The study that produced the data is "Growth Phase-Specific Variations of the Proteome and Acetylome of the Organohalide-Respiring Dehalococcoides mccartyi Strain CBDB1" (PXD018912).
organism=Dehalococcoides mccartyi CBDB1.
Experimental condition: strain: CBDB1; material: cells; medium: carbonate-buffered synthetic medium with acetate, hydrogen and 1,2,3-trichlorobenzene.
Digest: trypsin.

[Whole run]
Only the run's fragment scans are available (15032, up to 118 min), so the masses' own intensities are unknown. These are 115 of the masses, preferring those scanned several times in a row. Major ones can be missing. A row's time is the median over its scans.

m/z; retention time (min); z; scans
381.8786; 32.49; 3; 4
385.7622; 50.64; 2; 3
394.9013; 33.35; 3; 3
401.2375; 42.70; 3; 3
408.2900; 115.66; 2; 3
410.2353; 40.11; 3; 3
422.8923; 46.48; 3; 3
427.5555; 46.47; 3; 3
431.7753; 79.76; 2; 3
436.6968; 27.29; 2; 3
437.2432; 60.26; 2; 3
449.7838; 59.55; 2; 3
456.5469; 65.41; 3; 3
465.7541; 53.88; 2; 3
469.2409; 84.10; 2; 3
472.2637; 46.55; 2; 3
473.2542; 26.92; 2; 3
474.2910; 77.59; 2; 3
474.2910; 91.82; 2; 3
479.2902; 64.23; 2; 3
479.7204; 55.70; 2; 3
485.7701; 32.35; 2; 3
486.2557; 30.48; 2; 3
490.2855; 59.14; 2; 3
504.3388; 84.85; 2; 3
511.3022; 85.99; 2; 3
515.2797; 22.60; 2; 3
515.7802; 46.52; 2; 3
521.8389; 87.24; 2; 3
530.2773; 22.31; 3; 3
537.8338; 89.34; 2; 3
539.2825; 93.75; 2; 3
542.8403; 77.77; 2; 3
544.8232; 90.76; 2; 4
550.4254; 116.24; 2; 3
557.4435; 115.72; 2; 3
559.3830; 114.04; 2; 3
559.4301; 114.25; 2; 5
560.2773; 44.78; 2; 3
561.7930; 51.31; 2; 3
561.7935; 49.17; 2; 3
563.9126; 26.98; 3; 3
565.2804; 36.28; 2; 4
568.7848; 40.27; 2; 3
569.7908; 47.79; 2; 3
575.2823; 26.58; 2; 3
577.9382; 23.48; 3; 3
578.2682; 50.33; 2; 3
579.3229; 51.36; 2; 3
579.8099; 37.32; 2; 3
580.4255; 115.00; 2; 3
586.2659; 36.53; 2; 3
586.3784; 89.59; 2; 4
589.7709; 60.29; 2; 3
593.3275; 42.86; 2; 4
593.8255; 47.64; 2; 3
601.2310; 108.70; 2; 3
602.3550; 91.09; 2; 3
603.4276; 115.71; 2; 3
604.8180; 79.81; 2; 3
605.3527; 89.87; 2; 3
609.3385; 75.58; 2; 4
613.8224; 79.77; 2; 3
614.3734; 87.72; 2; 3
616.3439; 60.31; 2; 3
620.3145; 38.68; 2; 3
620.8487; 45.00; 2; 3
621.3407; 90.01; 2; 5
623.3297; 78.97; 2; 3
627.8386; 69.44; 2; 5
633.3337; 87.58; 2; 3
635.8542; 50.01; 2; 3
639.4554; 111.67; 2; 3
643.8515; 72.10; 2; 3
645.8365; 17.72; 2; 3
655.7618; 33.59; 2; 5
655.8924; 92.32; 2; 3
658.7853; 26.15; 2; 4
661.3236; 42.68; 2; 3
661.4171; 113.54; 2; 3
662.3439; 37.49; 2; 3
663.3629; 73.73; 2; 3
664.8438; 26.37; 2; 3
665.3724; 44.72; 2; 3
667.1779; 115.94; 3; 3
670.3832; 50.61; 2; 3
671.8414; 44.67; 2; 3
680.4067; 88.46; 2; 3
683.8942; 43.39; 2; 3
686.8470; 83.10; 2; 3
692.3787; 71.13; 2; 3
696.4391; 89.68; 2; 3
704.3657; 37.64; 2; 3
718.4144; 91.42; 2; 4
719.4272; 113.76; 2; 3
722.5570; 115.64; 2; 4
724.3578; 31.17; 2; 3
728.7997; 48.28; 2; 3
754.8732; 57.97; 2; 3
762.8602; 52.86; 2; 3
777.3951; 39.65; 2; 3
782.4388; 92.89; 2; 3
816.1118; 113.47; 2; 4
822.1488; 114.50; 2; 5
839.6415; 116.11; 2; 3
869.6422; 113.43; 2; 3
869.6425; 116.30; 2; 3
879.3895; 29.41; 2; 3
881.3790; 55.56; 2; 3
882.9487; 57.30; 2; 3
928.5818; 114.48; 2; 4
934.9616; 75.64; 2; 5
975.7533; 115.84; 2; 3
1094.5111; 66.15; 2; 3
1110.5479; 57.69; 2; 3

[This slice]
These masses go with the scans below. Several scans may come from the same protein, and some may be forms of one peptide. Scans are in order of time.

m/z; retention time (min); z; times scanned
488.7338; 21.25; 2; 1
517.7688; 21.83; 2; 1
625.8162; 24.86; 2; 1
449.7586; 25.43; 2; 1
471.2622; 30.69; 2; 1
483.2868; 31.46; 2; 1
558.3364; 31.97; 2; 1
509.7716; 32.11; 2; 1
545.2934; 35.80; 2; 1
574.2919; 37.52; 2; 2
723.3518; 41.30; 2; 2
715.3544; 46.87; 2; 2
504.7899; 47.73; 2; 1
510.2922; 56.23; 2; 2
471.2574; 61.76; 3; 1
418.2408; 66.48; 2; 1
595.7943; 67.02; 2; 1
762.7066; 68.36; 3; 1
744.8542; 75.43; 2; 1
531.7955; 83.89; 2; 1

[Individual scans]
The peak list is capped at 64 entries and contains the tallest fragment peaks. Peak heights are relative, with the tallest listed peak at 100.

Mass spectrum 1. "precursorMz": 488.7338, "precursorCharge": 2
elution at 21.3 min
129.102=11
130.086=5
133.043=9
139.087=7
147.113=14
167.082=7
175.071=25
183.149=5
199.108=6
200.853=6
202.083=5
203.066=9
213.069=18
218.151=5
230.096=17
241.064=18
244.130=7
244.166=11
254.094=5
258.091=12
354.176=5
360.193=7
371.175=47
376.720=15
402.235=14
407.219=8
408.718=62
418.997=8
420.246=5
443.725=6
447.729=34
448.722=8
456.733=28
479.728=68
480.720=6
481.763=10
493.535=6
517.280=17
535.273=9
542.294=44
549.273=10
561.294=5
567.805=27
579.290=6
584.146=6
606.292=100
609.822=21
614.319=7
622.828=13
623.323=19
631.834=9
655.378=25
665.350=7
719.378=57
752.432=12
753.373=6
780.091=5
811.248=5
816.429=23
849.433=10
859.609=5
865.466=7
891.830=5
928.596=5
Best match: C[Carbamidomethyl]PIGM[Oxidation]TGPK
Estimated probability: 99%
Fragment ions:
y6 606.292
parent-H2O^2 479.728
y8^2 408.718
y7 719.378
b3 371.175
y6-CH4SO 542.294
parent-CH4SO^2 456.733
y7-CH4SO 655.378
y8 816.429
a2 230.096
y8-CH4SO^2 376.720
y4 402.235
y1 147.113
y8-CH4SO 752.432
b2 258.091
y1-H2O 129.102
y2 244.166
y5 549.273
a1 133.043
y7^2 360.193
y1-NH3 130.086

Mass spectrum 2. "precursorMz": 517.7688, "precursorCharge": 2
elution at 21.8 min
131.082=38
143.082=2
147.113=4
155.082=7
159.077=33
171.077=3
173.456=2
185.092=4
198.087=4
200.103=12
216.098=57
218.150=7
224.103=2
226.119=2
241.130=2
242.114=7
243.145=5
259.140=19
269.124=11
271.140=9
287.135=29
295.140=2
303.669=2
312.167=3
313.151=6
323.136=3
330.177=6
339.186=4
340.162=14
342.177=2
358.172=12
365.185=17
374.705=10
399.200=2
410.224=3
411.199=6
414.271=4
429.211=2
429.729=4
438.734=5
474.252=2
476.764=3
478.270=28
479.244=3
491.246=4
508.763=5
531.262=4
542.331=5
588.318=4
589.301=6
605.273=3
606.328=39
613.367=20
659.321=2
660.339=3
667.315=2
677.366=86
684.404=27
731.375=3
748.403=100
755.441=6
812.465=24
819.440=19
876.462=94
Best match: SAGAAAQLM[Oxidation]AK
Estimated probability: 99%
Fragment ions:
y7 748.403
y9 876.462
y6 677.366
b3 216.098
y5 606.328
a2 131.082
b2 159.077
b4 287.135
y4 478.270
y7-CH4SO 684.404
y9-CH4SO 812.465
y6-CH4SO 613.367
a4 259.140
y8 819.440
y3 365.185
b5-H2O 340.162
b5 358.172
internal AQ 200.103
b4-H2O 269.124
y7^2 374.705
internal AAQ 271.140
y2 218.150
a5 330.177
y5-NH3 589.301
b6-H2O 411.199
y8-CH4SO 755.441
parent-H2O^2 508.763
y5-CH4SO 542.331
y9^2 438.734
y4-CH4SO 414.271
b3-H2O 198.087
y6^2 339.186
y1 147.113
y7-NH3 731.375
y6-NH3 660.339
y8^2 410.224
y10^2 474.252
internal AA 143.082
b6 429.211
y5^2 303.669
internal AAAQ 342.177

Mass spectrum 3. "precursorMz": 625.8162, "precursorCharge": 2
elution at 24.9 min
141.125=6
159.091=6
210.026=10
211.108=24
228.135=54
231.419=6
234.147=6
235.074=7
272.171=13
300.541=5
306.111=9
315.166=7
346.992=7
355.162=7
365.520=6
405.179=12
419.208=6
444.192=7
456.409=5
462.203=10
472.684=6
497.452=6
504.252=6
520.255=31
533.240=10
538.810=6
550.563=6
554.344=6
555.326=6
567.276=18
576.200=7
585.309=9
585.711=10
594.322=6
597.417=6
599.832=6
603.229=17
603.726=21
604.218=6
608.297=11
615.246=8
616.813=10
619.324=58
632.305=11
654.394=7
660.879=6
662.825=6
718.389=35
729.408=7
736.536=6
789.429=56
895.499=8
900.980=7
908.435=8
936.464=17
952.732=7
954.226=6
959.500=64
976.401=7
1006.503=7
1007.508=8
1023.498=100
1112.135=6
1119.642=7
Best match: VQSM[Oxidation]AVVTM[Oxidation]PR
Estimated probability: 99%
Fragment ions:
y9 1023.498
y9-CH4SO 959.500
y5 619.324
y7 789.429
b2 228.135
y6 718.389
y4 520.255
b2-NH3 211.108
y10-H2O^2 567.276
y8 936.464
y2 272.171
internal SM[Oxidation]AV 405.179
b6 632.305
b5 533.240
parent-H2O^2 616.813
b4 462.203
internal SM[Oxidation]A 306.111
b4-H2O 444.192
b3 315.166
y6-CH4SO 654.394
internal SM[Oxidation] 235.074
y3 419.208
y5-CH4SO 555.326

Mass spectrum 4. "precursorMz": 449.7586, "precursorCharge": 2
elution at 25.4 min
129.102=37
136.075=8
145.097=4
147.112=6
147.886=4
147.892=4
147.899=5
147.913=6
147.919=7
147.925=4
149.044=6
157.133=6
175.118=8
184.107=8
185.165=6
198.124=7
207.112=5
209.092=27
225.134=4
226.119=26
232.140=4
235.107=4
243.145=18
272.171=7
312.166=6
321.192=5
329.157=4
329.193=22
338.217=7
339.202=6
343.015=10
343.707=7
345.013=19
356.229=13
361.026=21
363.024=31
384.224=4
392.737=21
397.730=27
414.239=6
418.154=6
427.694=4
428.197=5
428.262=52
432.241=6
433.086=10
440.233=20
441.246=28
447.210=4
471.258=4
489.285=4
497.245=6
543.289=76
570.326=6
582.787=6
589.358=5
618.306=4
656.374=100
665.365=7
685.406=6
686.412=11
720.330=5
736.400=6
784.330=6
Best match: NKLDVPGR
Estimated probability: 99%
Fragment ions:
y6 656.374
y5 543.289
y4 428.262
parent-NH3^2 441.246
b2-NH3 226.119
y3 329.193
y7^2 392.737
b2 243.145
b3 356.229
y1 175.118
b3-H2O 338.217
b3-NH3 339.202
b5 570.326
y3-NH3 312.166
y2 232.140
b4 471.258
y7-NH3^2 384.224
b2-H2O 225.134

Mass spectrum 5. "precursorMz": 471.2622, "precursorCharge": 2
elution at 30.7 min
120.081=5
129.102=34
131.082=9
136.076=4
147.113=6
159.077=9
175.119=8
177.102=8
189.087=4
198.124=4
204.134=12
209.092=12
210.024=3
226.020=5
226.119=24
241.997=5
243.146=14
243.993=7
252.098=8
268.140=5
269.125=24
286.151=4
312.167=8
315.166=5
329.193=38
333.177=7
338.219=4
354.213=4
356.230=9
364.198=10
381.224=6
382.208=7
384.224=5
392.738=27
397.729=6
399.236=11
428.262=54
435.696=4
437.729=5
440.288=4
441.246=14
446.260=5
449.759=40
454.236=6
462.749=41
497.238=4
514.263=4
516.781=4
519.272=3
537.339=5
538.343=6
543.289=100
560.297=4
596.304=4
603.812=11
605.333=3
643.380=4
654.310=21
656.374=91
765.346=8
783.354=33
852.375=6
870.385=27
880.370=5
Relative to scan 4, the neutral mass is about 43.01 Da heavier. The peaks in common include scan 4's y1, y3, y4, y5, y6 and y7^2. Shifted by that mass: scan 4's b2 to 286.151, b3 to 399.236, b4 to 514.263.
Best match: [Carbamyl]-NKLDVPGR
Estimated probability: 85%
Fragment ions:
y5 543.289
y6 656.374
y4 428.262
parent-NH3^2 462.749
y3 329.193
y7^2 392.738
b2-NH3 269.125
b3 399.236
y1 175.119
y3-NH3 312.167
b3-NH3 382.208
b3-H2O 381.224
y7-NH3^2 384.224
b2-H2O 268.140
b2 286.151
b4-NH3 497.238
b4 514.263
b5-NH3 596.304

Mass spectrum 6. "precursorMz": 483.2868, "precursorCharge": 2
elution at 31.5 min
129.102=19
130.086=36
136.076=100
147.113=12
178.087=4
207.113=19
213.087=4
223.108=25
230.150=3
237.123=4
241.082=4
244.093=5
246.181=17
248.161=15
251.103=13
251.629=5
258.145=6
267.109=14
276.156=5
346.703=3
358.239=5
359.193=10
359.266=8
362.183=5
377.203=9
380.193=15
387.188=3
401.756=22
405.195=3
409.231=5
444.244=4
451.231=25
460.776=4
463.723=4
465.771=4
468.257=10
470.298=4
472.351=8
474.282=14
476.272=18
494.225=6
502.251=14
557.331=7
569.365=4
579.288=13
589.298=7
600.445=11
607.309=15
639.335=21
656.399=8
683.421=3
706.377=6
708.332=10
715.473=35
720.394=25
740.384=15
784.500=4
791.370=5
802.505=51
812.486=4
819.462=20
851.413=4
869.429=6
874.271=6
Best match: YSDKLIVK
Estimated probability: 99%
Fragment ions:
immonium Y 136.076
y7 802.505
y1-NH3 130.086
y6 715.473
b6 720.394
a2 223.108
y7^2 401.756
b7 819.462
y1-H2O 129.102
y2 246.181
b5 607.309
parent-H2O^2 474.282
b2 251.103
y1 147.113
y5 600.445
y4 472.351
y3 359.266
b5-H2O 589.298
b4 494.225
y6^2 358.239
internal SDKL 444.244
internal DKLI 470.298
y7-H2O 784.500
Likely interfering peptide: HEIAQETYVETK [z=3] - y2 248.161, b2 267.109, y3 377.203, b3 380.193, b4 451.231, y4 476.272, b5 579.288, y5 639.335, b6 708.332, y6 740.384, y7 869.429

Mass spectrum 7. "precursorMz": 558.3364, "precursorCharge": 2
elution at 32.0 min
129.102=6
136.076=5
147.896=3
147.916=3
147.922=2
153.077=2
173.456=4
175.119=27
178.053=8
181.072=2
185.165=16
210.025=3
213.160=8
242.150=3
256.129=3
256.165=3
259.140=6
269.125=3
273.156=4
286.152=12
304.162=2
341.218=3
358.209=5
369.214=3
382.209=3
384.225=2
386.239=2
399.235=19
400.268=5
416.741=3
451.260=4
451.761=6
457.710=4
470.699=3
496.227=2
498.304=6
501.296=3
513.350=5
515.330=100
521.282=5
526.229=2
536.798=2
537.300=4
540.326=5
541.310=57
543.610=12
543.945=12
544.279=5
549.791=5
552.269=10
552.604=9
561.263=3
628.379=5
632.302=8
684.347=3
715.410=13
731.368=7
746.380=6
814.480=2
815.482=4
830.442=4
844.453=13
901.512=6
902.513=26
Best match: no confident match

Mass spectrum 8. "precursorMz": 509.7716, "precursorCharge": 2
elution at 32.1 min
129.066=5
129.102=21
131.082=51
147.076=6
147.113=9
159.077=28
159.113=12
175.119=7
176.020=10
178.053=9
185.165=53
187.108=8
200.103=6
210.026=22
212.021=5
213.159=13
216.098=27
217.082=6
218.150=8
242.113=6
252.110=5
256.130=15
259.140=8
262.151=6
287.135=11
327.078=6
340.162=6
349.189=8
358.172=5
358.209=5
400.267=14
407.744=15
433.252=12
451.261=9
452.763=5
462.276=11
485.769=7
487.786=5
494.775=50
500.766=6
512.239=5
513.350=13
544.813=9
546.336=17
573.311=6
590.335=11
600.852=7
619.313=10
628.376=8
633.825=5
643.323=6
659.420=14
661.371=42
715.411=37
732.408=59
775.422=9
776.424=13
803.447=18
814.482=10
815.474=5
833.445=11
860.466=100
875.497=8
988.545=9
Compared with scan 2, the neutral mass is about 15.99 Da lighter. The peaks in common include scan 2's b2, b3, b4, b5, y1 and y2. Shifted by that mass: scan 2's y3 to 349.189, y4 to 462.276, y5 to 590.335, y6 to 661.371, y7 to 732.408.
Best match: SAGAAAQLMAK
Estimated probability: 99%
Fragment ions:
y9 860.466
y7 732.408
a2 131.082
y6 661.371
b2 159.077
b3 216.098
y1-H2O 129.102
y8 803.447
y5 590.335
b4 287.135
y4 462.276
y1 147.113
y2 218.150
y3 349.189
a4 259.140
parent-H2O^2 500.766
y5-NH3 573.311
b5-H2O 340.162
internal AQ 200.103
b5 358.172
internal AG 129.066

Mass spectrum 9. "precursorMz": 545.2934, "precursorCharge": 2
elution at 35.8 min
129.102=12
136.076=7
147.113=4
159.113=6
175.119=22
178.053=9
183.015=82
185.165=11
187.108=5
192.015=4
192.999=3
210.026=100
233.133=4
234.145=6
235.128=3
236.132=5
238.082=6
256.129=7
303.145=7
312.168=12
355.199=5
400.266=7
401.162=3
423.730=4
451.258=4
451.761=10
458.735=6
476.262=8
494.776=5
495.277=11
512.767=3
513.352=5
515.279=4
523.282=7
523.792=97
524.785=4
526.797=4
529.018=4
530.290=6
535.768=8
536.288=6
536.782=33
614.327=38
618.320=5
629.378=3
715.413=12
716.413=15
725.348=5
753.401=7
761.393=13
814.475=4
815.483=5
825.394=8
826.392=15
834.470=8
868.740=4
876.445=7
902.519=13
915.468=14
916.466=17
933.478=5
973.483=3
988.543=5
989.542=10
Best match: [Carbamyl]-IYRPTSPGR
Estimated probability: 75%
Fragment ions:
y6 614.327
parent-NH3^2 536.782
y1 175.119
y8-NH3 916.466
b8 915.468
b6 761.393
y3-NH3 312.168
a1 129.102
b3 476.262
immonium Y 136.076
y7-NH3 753.401
parent-H2O^2 536.288
y8-NH3^2 458.735

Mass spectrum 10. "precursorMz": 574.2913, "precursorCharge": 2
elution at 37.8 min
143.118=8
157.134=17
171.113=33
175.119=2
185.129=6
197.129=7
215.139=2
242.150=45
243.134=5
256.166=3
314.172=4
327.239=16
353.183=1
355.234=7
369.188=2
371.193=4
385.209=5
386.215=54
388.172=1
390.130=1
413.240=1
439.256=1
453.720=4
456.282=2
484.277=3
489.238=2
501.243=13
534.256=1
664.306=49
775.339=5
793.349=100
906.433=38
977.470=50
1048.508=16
Best match: VAAIEYDPNR
Estimated probability: 99%
Fragment ions:
y6 793.349
y3 386.215
y8 977.470
y5 664.306
b3 242.150
y7 906.433
b2 171.113
internal AI-CO 157.134
y9 1048.508
a4 327.239
y4 501.243
a2 143.118
b4 355.234
internal AI 185.129
internal AAIE 385.209
y6-H2O 775.339
internal IE 243.134
y7^2 453.720
internal AIE 314.172
b5 484.277
internal AAI 256.166
y3-NH3 369.188
internal IE-CO 215.139
a5 456.282
y8^2 489.238
y1 175.119
y6-H2O^2 388.172

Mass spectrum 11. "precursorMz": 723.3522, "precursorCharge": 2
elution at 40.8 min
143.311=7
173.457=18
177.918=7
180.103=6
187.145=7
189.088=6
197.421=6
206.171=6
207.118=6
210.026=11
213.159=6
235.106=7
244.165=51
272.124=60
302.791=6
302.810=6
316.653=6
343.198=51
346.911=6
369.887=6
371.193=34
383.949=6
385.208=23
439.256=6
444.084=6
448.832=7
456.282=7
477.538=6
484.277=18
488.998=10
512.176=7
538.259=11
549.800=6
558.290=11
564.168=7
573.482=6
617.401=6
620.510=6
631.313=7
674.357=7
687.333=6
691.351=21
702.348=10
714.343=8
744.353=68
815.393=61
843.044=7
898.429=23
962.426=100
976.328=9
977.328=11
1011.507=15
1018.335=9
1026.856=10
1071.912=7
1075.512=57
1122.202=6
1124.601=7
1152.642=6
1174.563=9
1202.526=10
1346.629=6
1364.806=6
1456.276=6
Best match: VGDVIM[Oxidation]AGENAEPK
Estimated probability: 99%
Fragment ions:
y9 962.426
y7 744.353
y8 815.393
b3 272.124
y10 1075.512
y2 244.165
a4 343.198
b4 371.193
internal GDVI 385.208
y9-CH4SO 898.429
parent-CH4SO^2 691.351
b5 484.277
y10-CH4SO 1011.507
y10^2 538.259
y5 558.290
b7 702.348
parent-H2O^2 714.343
b6 631.313
a5 456.282
a7 674.357
y6 687.333
internal VI 213.159
y13 1346.629

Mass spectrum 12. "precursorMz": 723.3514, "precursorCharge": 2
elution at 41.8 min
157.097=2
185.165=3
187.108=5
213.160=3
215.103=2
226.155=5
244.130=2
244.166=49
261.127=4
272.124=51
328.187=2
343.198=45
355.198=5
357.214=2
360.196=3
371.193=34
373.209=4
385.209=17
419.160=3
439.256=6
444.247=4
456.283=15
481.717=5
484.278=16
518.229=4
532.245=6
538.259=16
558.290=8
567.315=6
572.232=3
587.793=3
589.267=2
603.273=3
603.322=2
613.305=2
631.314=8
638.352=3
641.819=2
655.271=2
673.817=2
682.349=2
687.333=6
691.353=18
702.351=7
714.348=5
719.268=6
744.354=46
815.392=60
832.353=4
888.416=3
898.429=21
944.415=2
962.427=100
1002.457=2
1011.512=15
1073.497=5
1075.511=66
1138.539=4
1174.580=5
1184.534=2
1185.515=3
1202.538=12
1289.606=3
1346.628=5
Same precursor as scan 11. Recurring here: scan 11's y5, y6, y7, y8, y9, y10, y10^2 and y13.
Best match: VGDVIM[Oxidation]AGENAEPK
Estimated probability: 99%
Fragment ions:
y9 962.427
y10 1075.511
y8 815.392
b3 272.124
y2 244.166
y7 744.354
a4 343.198
b4 371.193
y9-CH4SO 898.429
parent-CH4SO^2 691.353
internal GDVI 385.209
y10^2 538.259
b5 484.278
y10-CH4SO 1011.512
a5 456.283
b12 1202.538
y5 558.290
b6 631.314
b7 702.351
y6 687.333
b6-CH4SO 567.315
y11 1174.580
y3-H2O 355.198
internal DV-CO 187.108
y9^2 481.717
parent-H2O^2 714.348
y2-H2O 226.155
b11 1073.497
y13 1346.628
y3 373.209
b12-CH4SO 1138.539
y4 444.247
internal IM[Oxidation] 261.127
internal VI-CO 185.165
y11^2 587.793
internal VI 213.160
b7-CH4SO 638.352
internal VIM[Oxidation] 360.196
b12-NH3 1185.515
b9 888.416
y12 1289.606
a6 603.322
y9-H2O 944.415
b2 157.097
b6-H2O 613.305
internal DV 215.103
y13-CH4SO^2 641.819
y13^2 673.817
b12-H2O 1184.534
b10 1002.457
a3 244.130
internal DVI 328.187

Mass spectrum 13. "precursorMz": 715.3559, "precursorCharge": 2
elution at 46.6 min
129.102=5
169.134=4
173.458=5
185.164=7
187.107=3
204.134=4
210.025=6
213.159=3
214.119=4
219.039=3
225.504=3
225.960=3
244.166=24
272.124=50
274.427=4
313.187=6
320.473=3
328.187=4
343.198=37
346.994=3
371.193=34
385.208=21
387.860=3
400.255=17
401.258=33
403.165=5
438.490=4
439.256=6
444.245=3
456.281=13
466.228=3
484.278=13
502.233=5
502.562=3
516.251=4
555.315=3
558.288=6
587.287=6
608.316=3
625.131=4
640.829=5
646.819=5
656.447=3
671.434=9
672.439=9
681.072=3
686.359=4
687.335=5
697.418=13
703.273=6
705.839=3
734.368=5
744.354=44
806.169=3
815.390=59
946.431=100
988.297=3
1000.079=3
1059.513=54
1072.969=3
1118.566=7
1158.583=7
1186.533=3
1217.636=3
Against scan 12, the neutral mass is about 15.99 Da lighter. Shared peaks include that scan's b4, b5, y2, y4, y5, y6, y7 and y8. Shifted by that mass: scan 12's b7 to 686.359, b12 to 1186.533, y9 to 946.431, y10 to 1059.513, y11 to 1158.583.
Best match: VGDVIMAGENAEPK
Estimated probability: 99%
Fragment ions:
y9 946.431
y8 815.390
y10 1059.513
b3 272.124
y7 744.354
a4 343.198
b4 371.193
y2 244.166
internal GDVI 385.208
a5 456.281
b5 484.278
y11 1158.583
internal VI-CO 185.164
y5 558.288
y6 687.335
a2 129.102
b7 686.359
internal DVI 328.187
y4 444.245
internal VI 213.159
b12 1186.533

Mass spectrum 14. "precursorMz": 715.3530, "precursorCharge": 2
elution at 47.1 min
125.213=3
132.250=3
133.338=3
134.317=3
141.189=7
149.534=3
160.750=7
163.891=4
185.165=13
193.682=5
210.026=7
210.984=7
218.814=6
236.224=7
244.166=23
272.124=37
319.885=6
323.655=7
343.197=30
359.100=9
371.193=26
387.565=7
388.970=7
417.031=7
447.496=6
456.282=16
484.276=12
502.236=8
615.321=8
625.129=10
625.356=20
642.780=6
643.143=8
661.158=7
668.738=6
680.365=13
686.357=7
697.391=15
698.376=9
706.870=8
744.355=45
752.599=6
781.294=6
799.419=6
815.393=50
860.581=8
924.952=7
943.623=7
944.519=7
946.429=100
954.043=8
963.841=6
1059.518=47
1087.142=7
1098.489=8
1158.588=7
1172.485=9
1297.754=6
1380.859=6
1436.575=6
Same precursor as scan 13. Shared peaks include scan 13's b5, b7, y2, y7, y8, y9, y10 and y11.
Best match: VGDVIMAGENAEPK
Estimated probability: 90%
Fragment ions:
y9 946.429
y8 815.393
y10 1059.518
y7 744.355
b3 272.124
a4 343.197
b4 371.193
y2 244.166
a5 456.282
b5 484.276
b6 615.321
y11 1158.588
b7 686.357

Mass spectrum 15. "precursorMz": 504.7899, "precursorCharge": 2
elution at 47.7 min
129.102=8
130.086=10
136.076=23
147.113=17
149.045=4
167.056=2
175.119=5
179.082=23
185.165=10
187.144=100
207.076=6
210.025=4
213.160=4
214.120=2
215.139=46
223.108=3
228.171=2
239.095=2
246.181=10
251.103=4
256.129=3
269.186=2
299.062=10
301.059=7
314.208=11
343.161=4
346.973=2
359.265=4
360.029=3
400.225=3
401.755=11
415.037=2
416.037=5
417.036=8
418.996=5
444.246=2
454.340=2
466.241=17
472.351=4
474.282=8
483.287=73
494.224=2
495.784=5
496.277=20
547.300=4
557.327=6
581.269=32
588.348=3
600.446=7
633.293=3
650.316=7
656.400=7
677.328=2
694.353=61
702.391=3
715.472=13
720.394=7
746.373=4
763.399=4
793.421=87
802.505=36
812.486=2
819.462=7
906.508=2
Against scan 6, this peptide measures about 43.01 Da heavier. The peaks in common include that scan's y1, y2, y3, y4, y5, y6, y7 and y7^2. Shifted by that mass: scan 6's b5 to 650.316, b6 to 763.399.
Best match: [Carbamyl]-YSDKLIVK
Estimated probability: 90%
Fragment ions:
y7 802.505
immonium Y 136.076
a1 179.082
parent-NH3^2 496.277
y1 147.113
y6 715.472
y7^2 401.755
y1-NH3 130.086
y2 246.181
y1-H2O 129.102
b5 650.316
y5 600.446
b1 207.076
parent-H2O^2 495.784
b6-NH3 746.373
y4 472.351
b6 763.399
y3 359.265
b5-NH3 633.293
y2-H2O 228.171
y4-H2O 454.340
internal SDKL 444.246

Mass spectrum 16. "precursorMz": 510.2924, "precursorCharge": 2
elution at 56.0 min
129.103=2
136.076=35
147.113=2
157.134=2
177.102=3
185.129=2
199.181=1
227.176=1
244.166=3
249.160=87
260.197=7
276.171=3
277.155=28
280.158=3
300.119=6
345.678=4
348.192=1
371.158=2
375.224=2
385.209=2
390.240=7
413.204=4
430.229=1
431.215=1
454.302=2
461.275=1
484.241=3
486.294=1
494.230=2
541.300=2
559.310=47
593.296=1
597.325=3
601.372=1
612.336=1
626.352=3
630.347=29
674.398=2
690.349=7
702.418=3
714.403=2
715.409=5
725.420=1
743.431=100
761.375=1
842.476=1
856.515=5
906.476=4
Best match: YILAPSDLK
Estimated probability: 99%
Fragment ions:
y7 743.431
a2 249.160
y5 559.310
immonium Y 136.076
y6 630.347
b2 277.155
y2 260.197
b3 390.240
internal PSD 300.119
y8 856.515
internal PSDL 413.204
y5^2 280.158
internal APSD 371.158
y5-H2O 541.300
internal LA 185.129
y3 375.224
y1-H2O 129.103
internal LA-CO 157.134
y1 147.113
internal IL-CO 199.181
y6-H2O 612.336
internal IL 227.176
b4 461.275
y7-H2O 725.420
Likely interfering peptide: LGM[Oxidation]TFPLPK [z=2] - y2 244.166, y4 454.302, y5 601.372, y6 702.418, y8 906.476

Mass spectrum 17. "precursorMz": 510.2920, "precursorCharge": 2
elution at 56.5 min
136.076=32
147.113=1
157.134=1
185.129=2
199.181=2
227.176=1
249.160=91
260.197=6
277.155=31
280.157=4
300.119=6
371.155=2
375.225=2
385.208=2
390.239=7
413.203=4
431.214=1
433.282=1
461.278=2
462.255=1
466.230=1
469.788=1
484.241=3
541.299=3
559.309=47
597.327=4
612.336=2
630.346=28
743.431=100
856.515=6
Same precursor as scan 16. Shared peaks include scan 16's y1, y2, y3, y5, y5^2, y6, y7 and y8.
Best match: YILAPSDLK
Estimated probability: 99%
Fragment ions:
y7 743.431
a2 249.160
y5 559.309
immonium Y 136.076
b2 277.155
y6 630.346
b3 390.239
y2 260.197
y8 856.515
internal PSD 300.119
internal PSDL 413.203
y5^2 280.157
y5-H2O 541.299
y3 375.225
b4 461.278
y6-H2O 612.336
internal LA 185.129
internal APSD 371.155
internal IL-CO 199.181
y4 462.255
internal LA-CO 157.134
a4 433.282
y1 147.113
internal IL 227.176

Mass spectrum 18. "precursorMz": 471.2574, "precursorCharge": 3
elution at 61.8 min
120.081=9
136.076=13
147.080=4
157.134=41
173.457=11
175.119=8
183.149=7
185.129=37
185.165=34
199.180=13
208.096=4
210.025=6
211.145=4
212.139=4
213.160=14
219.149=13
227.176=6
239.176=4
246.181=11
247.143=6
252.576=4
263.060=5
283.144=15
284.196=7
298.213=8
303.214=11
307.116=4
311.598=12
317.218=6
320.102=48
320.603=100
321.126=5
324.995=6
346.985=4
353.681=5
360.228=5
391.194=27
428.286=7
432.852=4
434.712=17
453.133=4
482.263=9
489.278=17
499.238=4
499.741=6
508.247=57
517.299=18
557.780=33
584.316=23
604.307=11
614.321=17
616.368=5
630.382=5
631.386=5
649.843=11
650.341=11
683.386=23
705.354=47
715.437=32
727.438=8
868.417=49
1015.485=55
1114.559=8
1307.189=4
Best match: IALVFYTDGEKR
Estimated probability: 99%
Fragment ions:
y8^2 508.247
y8 1015.485
y7 868.417
y6 705.354
a2 157.134
b2 185.129
internal LV-CO 185.165
y9^2 557.780
y7^2 434.712
y10^2 614.321
y4 489.278
internal LV 213.160
immonium Y 136.076
internal VF-CO 219.149
y5 604.307
y11^2 isotope 650.341
y2 303.214
y11^2 649.843
immonium F 120.081
y1 175.119
b3 298.213
y9 1114.559
internal ALV 284.196
internal VF 247.143
internal LVF 360.228
y8-H2O^2 499.238

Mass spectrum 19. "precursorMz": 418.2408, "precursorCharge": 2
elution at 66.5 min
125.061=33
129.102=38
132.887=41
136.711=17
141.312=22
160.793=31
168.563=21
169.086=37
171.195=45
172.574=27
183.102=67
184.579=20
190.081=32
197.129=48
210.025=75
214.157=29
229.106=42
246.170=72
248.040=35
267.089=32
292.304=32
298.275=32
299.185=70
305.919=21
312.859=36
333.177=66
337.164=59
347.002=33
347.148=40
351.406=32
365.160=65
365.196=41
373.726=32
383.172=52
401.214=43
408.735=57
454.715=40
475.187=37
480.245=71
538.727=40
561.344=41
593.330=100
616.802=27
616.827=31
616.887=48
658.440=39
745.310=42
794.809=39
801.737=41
Best match: no peptide assigned

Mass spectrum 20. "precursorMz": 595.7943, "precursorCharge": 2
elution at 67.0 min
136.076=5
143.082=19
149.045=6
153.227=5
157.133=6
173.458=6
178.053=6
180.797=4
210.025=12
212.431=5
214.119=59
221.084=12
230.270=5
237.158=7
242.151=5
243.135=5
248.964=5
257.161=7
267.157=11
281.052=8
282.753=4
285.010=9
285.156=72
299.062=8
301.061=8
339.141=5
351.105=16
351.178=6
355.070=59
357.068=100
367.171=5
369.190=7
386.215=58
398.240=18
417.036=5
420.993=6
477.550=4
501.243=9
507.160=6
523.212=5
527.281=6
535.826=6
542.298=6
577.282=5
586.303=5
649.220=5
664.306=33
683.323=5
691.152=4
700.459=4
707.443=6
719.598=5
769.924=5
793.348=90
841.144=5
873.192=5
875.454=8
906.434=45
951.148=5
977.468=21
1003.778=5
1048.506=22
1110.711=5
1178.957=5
Compared with scan 10, the neutral mass is about 43.01 Da heavier. The peaks in common include scan 10's y3, y4, y5, y6, y7, y8 and y9. Shifted by that mass: that scan's b2 to 214.119, b3 to 285.156, b4 to 398.240, b5 to 527.281.
Best match: [Carbamyl]-VAAIEYDPNR
Estimated probability: 90%
Fragment ions:
y6 793.348
b3 285.156
b2 214.119
y3 386.215
y7 906.434
y5 664.306
y9 1048.506
y8 977.468
b1 143.082
b4 398.240
y4 501.243
a3 257.161
y3-NH3 369.190
b5 527.281
immonium Y 136.076
internal IE 243.135

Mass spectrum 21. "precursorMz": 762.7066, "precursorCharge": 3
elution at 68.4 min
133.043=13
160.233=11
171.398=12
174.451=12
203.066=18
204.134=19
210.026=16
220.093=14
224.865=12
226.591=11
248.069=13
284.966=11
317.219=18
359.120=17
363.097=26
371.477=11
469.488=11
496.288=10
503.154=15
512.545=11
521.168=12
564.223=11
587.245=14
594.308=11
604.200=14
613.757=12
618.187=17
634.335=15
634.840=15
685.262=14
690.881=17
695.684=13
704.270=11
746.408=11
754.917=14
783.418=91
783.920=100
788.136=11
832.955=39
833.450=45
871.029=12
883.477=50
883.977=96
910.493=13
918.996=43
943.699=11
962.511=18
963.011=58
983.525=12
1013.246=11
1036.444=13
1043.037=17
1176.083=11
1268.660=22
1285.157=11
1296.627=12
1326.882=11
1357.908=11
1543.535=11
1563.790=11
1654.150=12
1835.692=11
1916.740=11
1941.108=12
Best match: SDC[Carbamidomethyl]SATVGQIGNIEHGTLEIGK
Estimated probability: 99%
Fragment ions:
y15^2 isotope 783.920
y17^2 isotope 883.977
y15^2 783.418
y17^2 883.477
y16^2 isotope 833.450
y18^2 918.996
y16^2 832.955
b3 363.097
y2 204.134
y19^2 962.511
y3 317.219
b2 203.066
y13^2 690.881
y12^2 isotope 634.840
b5-H2O 503.154
y12^2 634.335
y14^2 754.917
b6-H2O 604.200
immonium C(cam) 133.043
y18-NH3^2 910.493
b5 521.168
y9 983.525

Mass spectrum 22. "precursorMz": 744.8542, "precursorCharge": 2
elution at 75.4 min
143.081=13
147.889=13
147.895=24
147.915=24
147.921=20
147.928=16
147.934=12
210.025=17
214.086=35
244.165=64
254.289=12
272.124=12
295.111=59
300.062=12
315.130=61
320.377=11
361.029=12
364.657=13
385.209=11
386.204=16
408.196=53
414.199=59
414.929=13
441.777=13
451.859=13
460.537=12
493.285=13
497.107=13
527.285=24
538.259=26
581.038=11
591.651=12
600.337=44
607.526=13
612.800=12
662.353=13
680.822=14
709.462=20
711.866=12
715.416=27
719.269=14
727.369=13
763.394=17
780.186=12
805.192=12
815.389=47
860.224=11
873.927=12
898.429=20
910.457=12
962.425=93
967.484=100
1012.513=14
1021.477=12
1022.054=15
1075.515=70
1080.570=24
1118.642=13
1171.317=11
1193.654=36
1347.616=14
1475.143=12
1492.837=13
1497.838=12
Best match: [Carbamyl]-VGDVIM[Oxidation]AGENAEPK
Estimated probability: 40%
Fragment ions:
y9 962.425
y10 1075.515
y2 244.165
b3 315.130
b4 414.199
y8^2 408.196
y8 815.389
y10^2 538.259
b5 527.285
y9-CH4SO 898.429
a4 386.204
b1 143.081
internal GDV 272.124
internal GDVI 385.209

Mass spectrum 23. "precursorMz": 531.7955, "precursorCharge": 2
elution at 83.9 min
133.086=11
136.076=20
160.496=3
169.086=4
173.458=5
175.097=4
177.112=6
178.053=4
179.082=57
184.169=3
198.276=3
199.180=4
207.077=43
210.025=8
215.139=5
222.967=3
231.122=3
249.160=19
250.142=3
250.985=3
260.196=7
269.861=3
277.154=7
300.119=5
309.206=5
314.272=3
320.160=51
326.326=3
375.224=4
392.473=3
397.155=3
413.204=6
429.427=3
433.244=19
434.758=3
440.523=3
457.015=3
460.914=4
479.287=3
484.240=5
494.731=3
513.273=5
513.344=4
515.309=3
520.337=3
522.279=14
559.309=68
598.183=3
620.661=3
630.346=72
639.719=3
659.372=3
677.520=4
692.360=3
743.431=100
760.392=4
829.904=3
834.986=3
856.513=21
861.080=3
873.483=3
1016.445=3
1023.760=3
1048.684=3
Against scan 16, the neutral mass is about 43.01 Da heavier. Recurring here: that scan's y2, y3, y5, y6, y7 and y8. Moved by the same mass: scan 16's b2 to 320.160, b3 to 433.244.
Best match: [Carbamyl]-YILAPSDLK
Estimated probability: 90%
Fragment ions:
y7 743.431
y6 630.346
y5 559.309
a1 179.082
b2 320.160
b1 207.077
y8 856.513
immonium Y 136.076
b3 433.244
y2 260.196
internal PSDL 413.204
internal PSD 300.119
y3 375.224

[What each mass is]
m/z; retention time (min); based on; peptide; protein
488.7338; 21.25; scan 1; C[Carbamidomethyl]PIGM[Oxidation]TGPK; rplB
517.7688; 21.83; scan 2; SAGAAAQLM[Oxidation]AK; rplB
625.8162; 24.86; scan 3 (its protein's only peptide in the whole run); VQSM[Oxidation]AVVTM[Oxidation]PR; hrcA (rests on one peptide)
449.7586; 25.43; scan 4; NKLDVPGR; rplB
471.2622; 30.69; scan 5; [Carbamyl]-NKLDVPGR; rplB
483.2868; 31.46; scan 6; YSDKLIVK; rplB
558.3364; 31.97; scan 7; no label; -
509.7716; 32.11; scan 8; SAGAAAQLMAK; rplB
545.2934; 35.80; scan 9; [Carbamyl]-IYRPTSPGR (uncertain); rplB, if the peptide is right
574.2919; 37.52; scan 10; VAAIEYDPNR; rplB
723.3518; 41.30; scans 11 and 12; VGDVIM[Oxidation]AGENAEPK; rplB
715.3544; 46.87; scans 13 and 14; VGDVIMAGENAEPK; rplB
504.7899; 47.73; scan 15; [Carbamyl]-YSDKLIVK; rplB
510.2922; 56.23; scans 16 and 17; YILAPSDLK; rplB
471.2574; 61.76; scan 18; IALVFYTDGEKR; rplB
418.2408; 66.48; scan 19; no label; -
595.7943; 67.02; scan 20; [Carbamyl]-VAAIEYDPNR; rplB
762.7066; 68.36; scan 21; SDC[Carbamidomethyl]SATVGQIGNIEHGTLEIGK; rplB
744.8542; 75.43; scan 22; [Carbamyl]-VGDVIM[Oxidation]AGENAEPK (only a guess); rplB, if the peptide is right
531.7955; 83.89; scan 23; [Carbamyl]-YILAPSDLK; rplB

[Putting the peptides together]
- Scans 1, 2, 4, 5, 6, 8, 10, 11, 12, 13, 14, 15, 16, 17, 18, 20, 21 and 23: 9 peptides of Large ribosomal subunit protein uL2 (rplB, Q3ZZM1). These scans cover residues 70-87, 91-125, 157-167, 186-207, 239-247 and 264-271 of its 274 residues. Scans 9 and 22 may belong here too.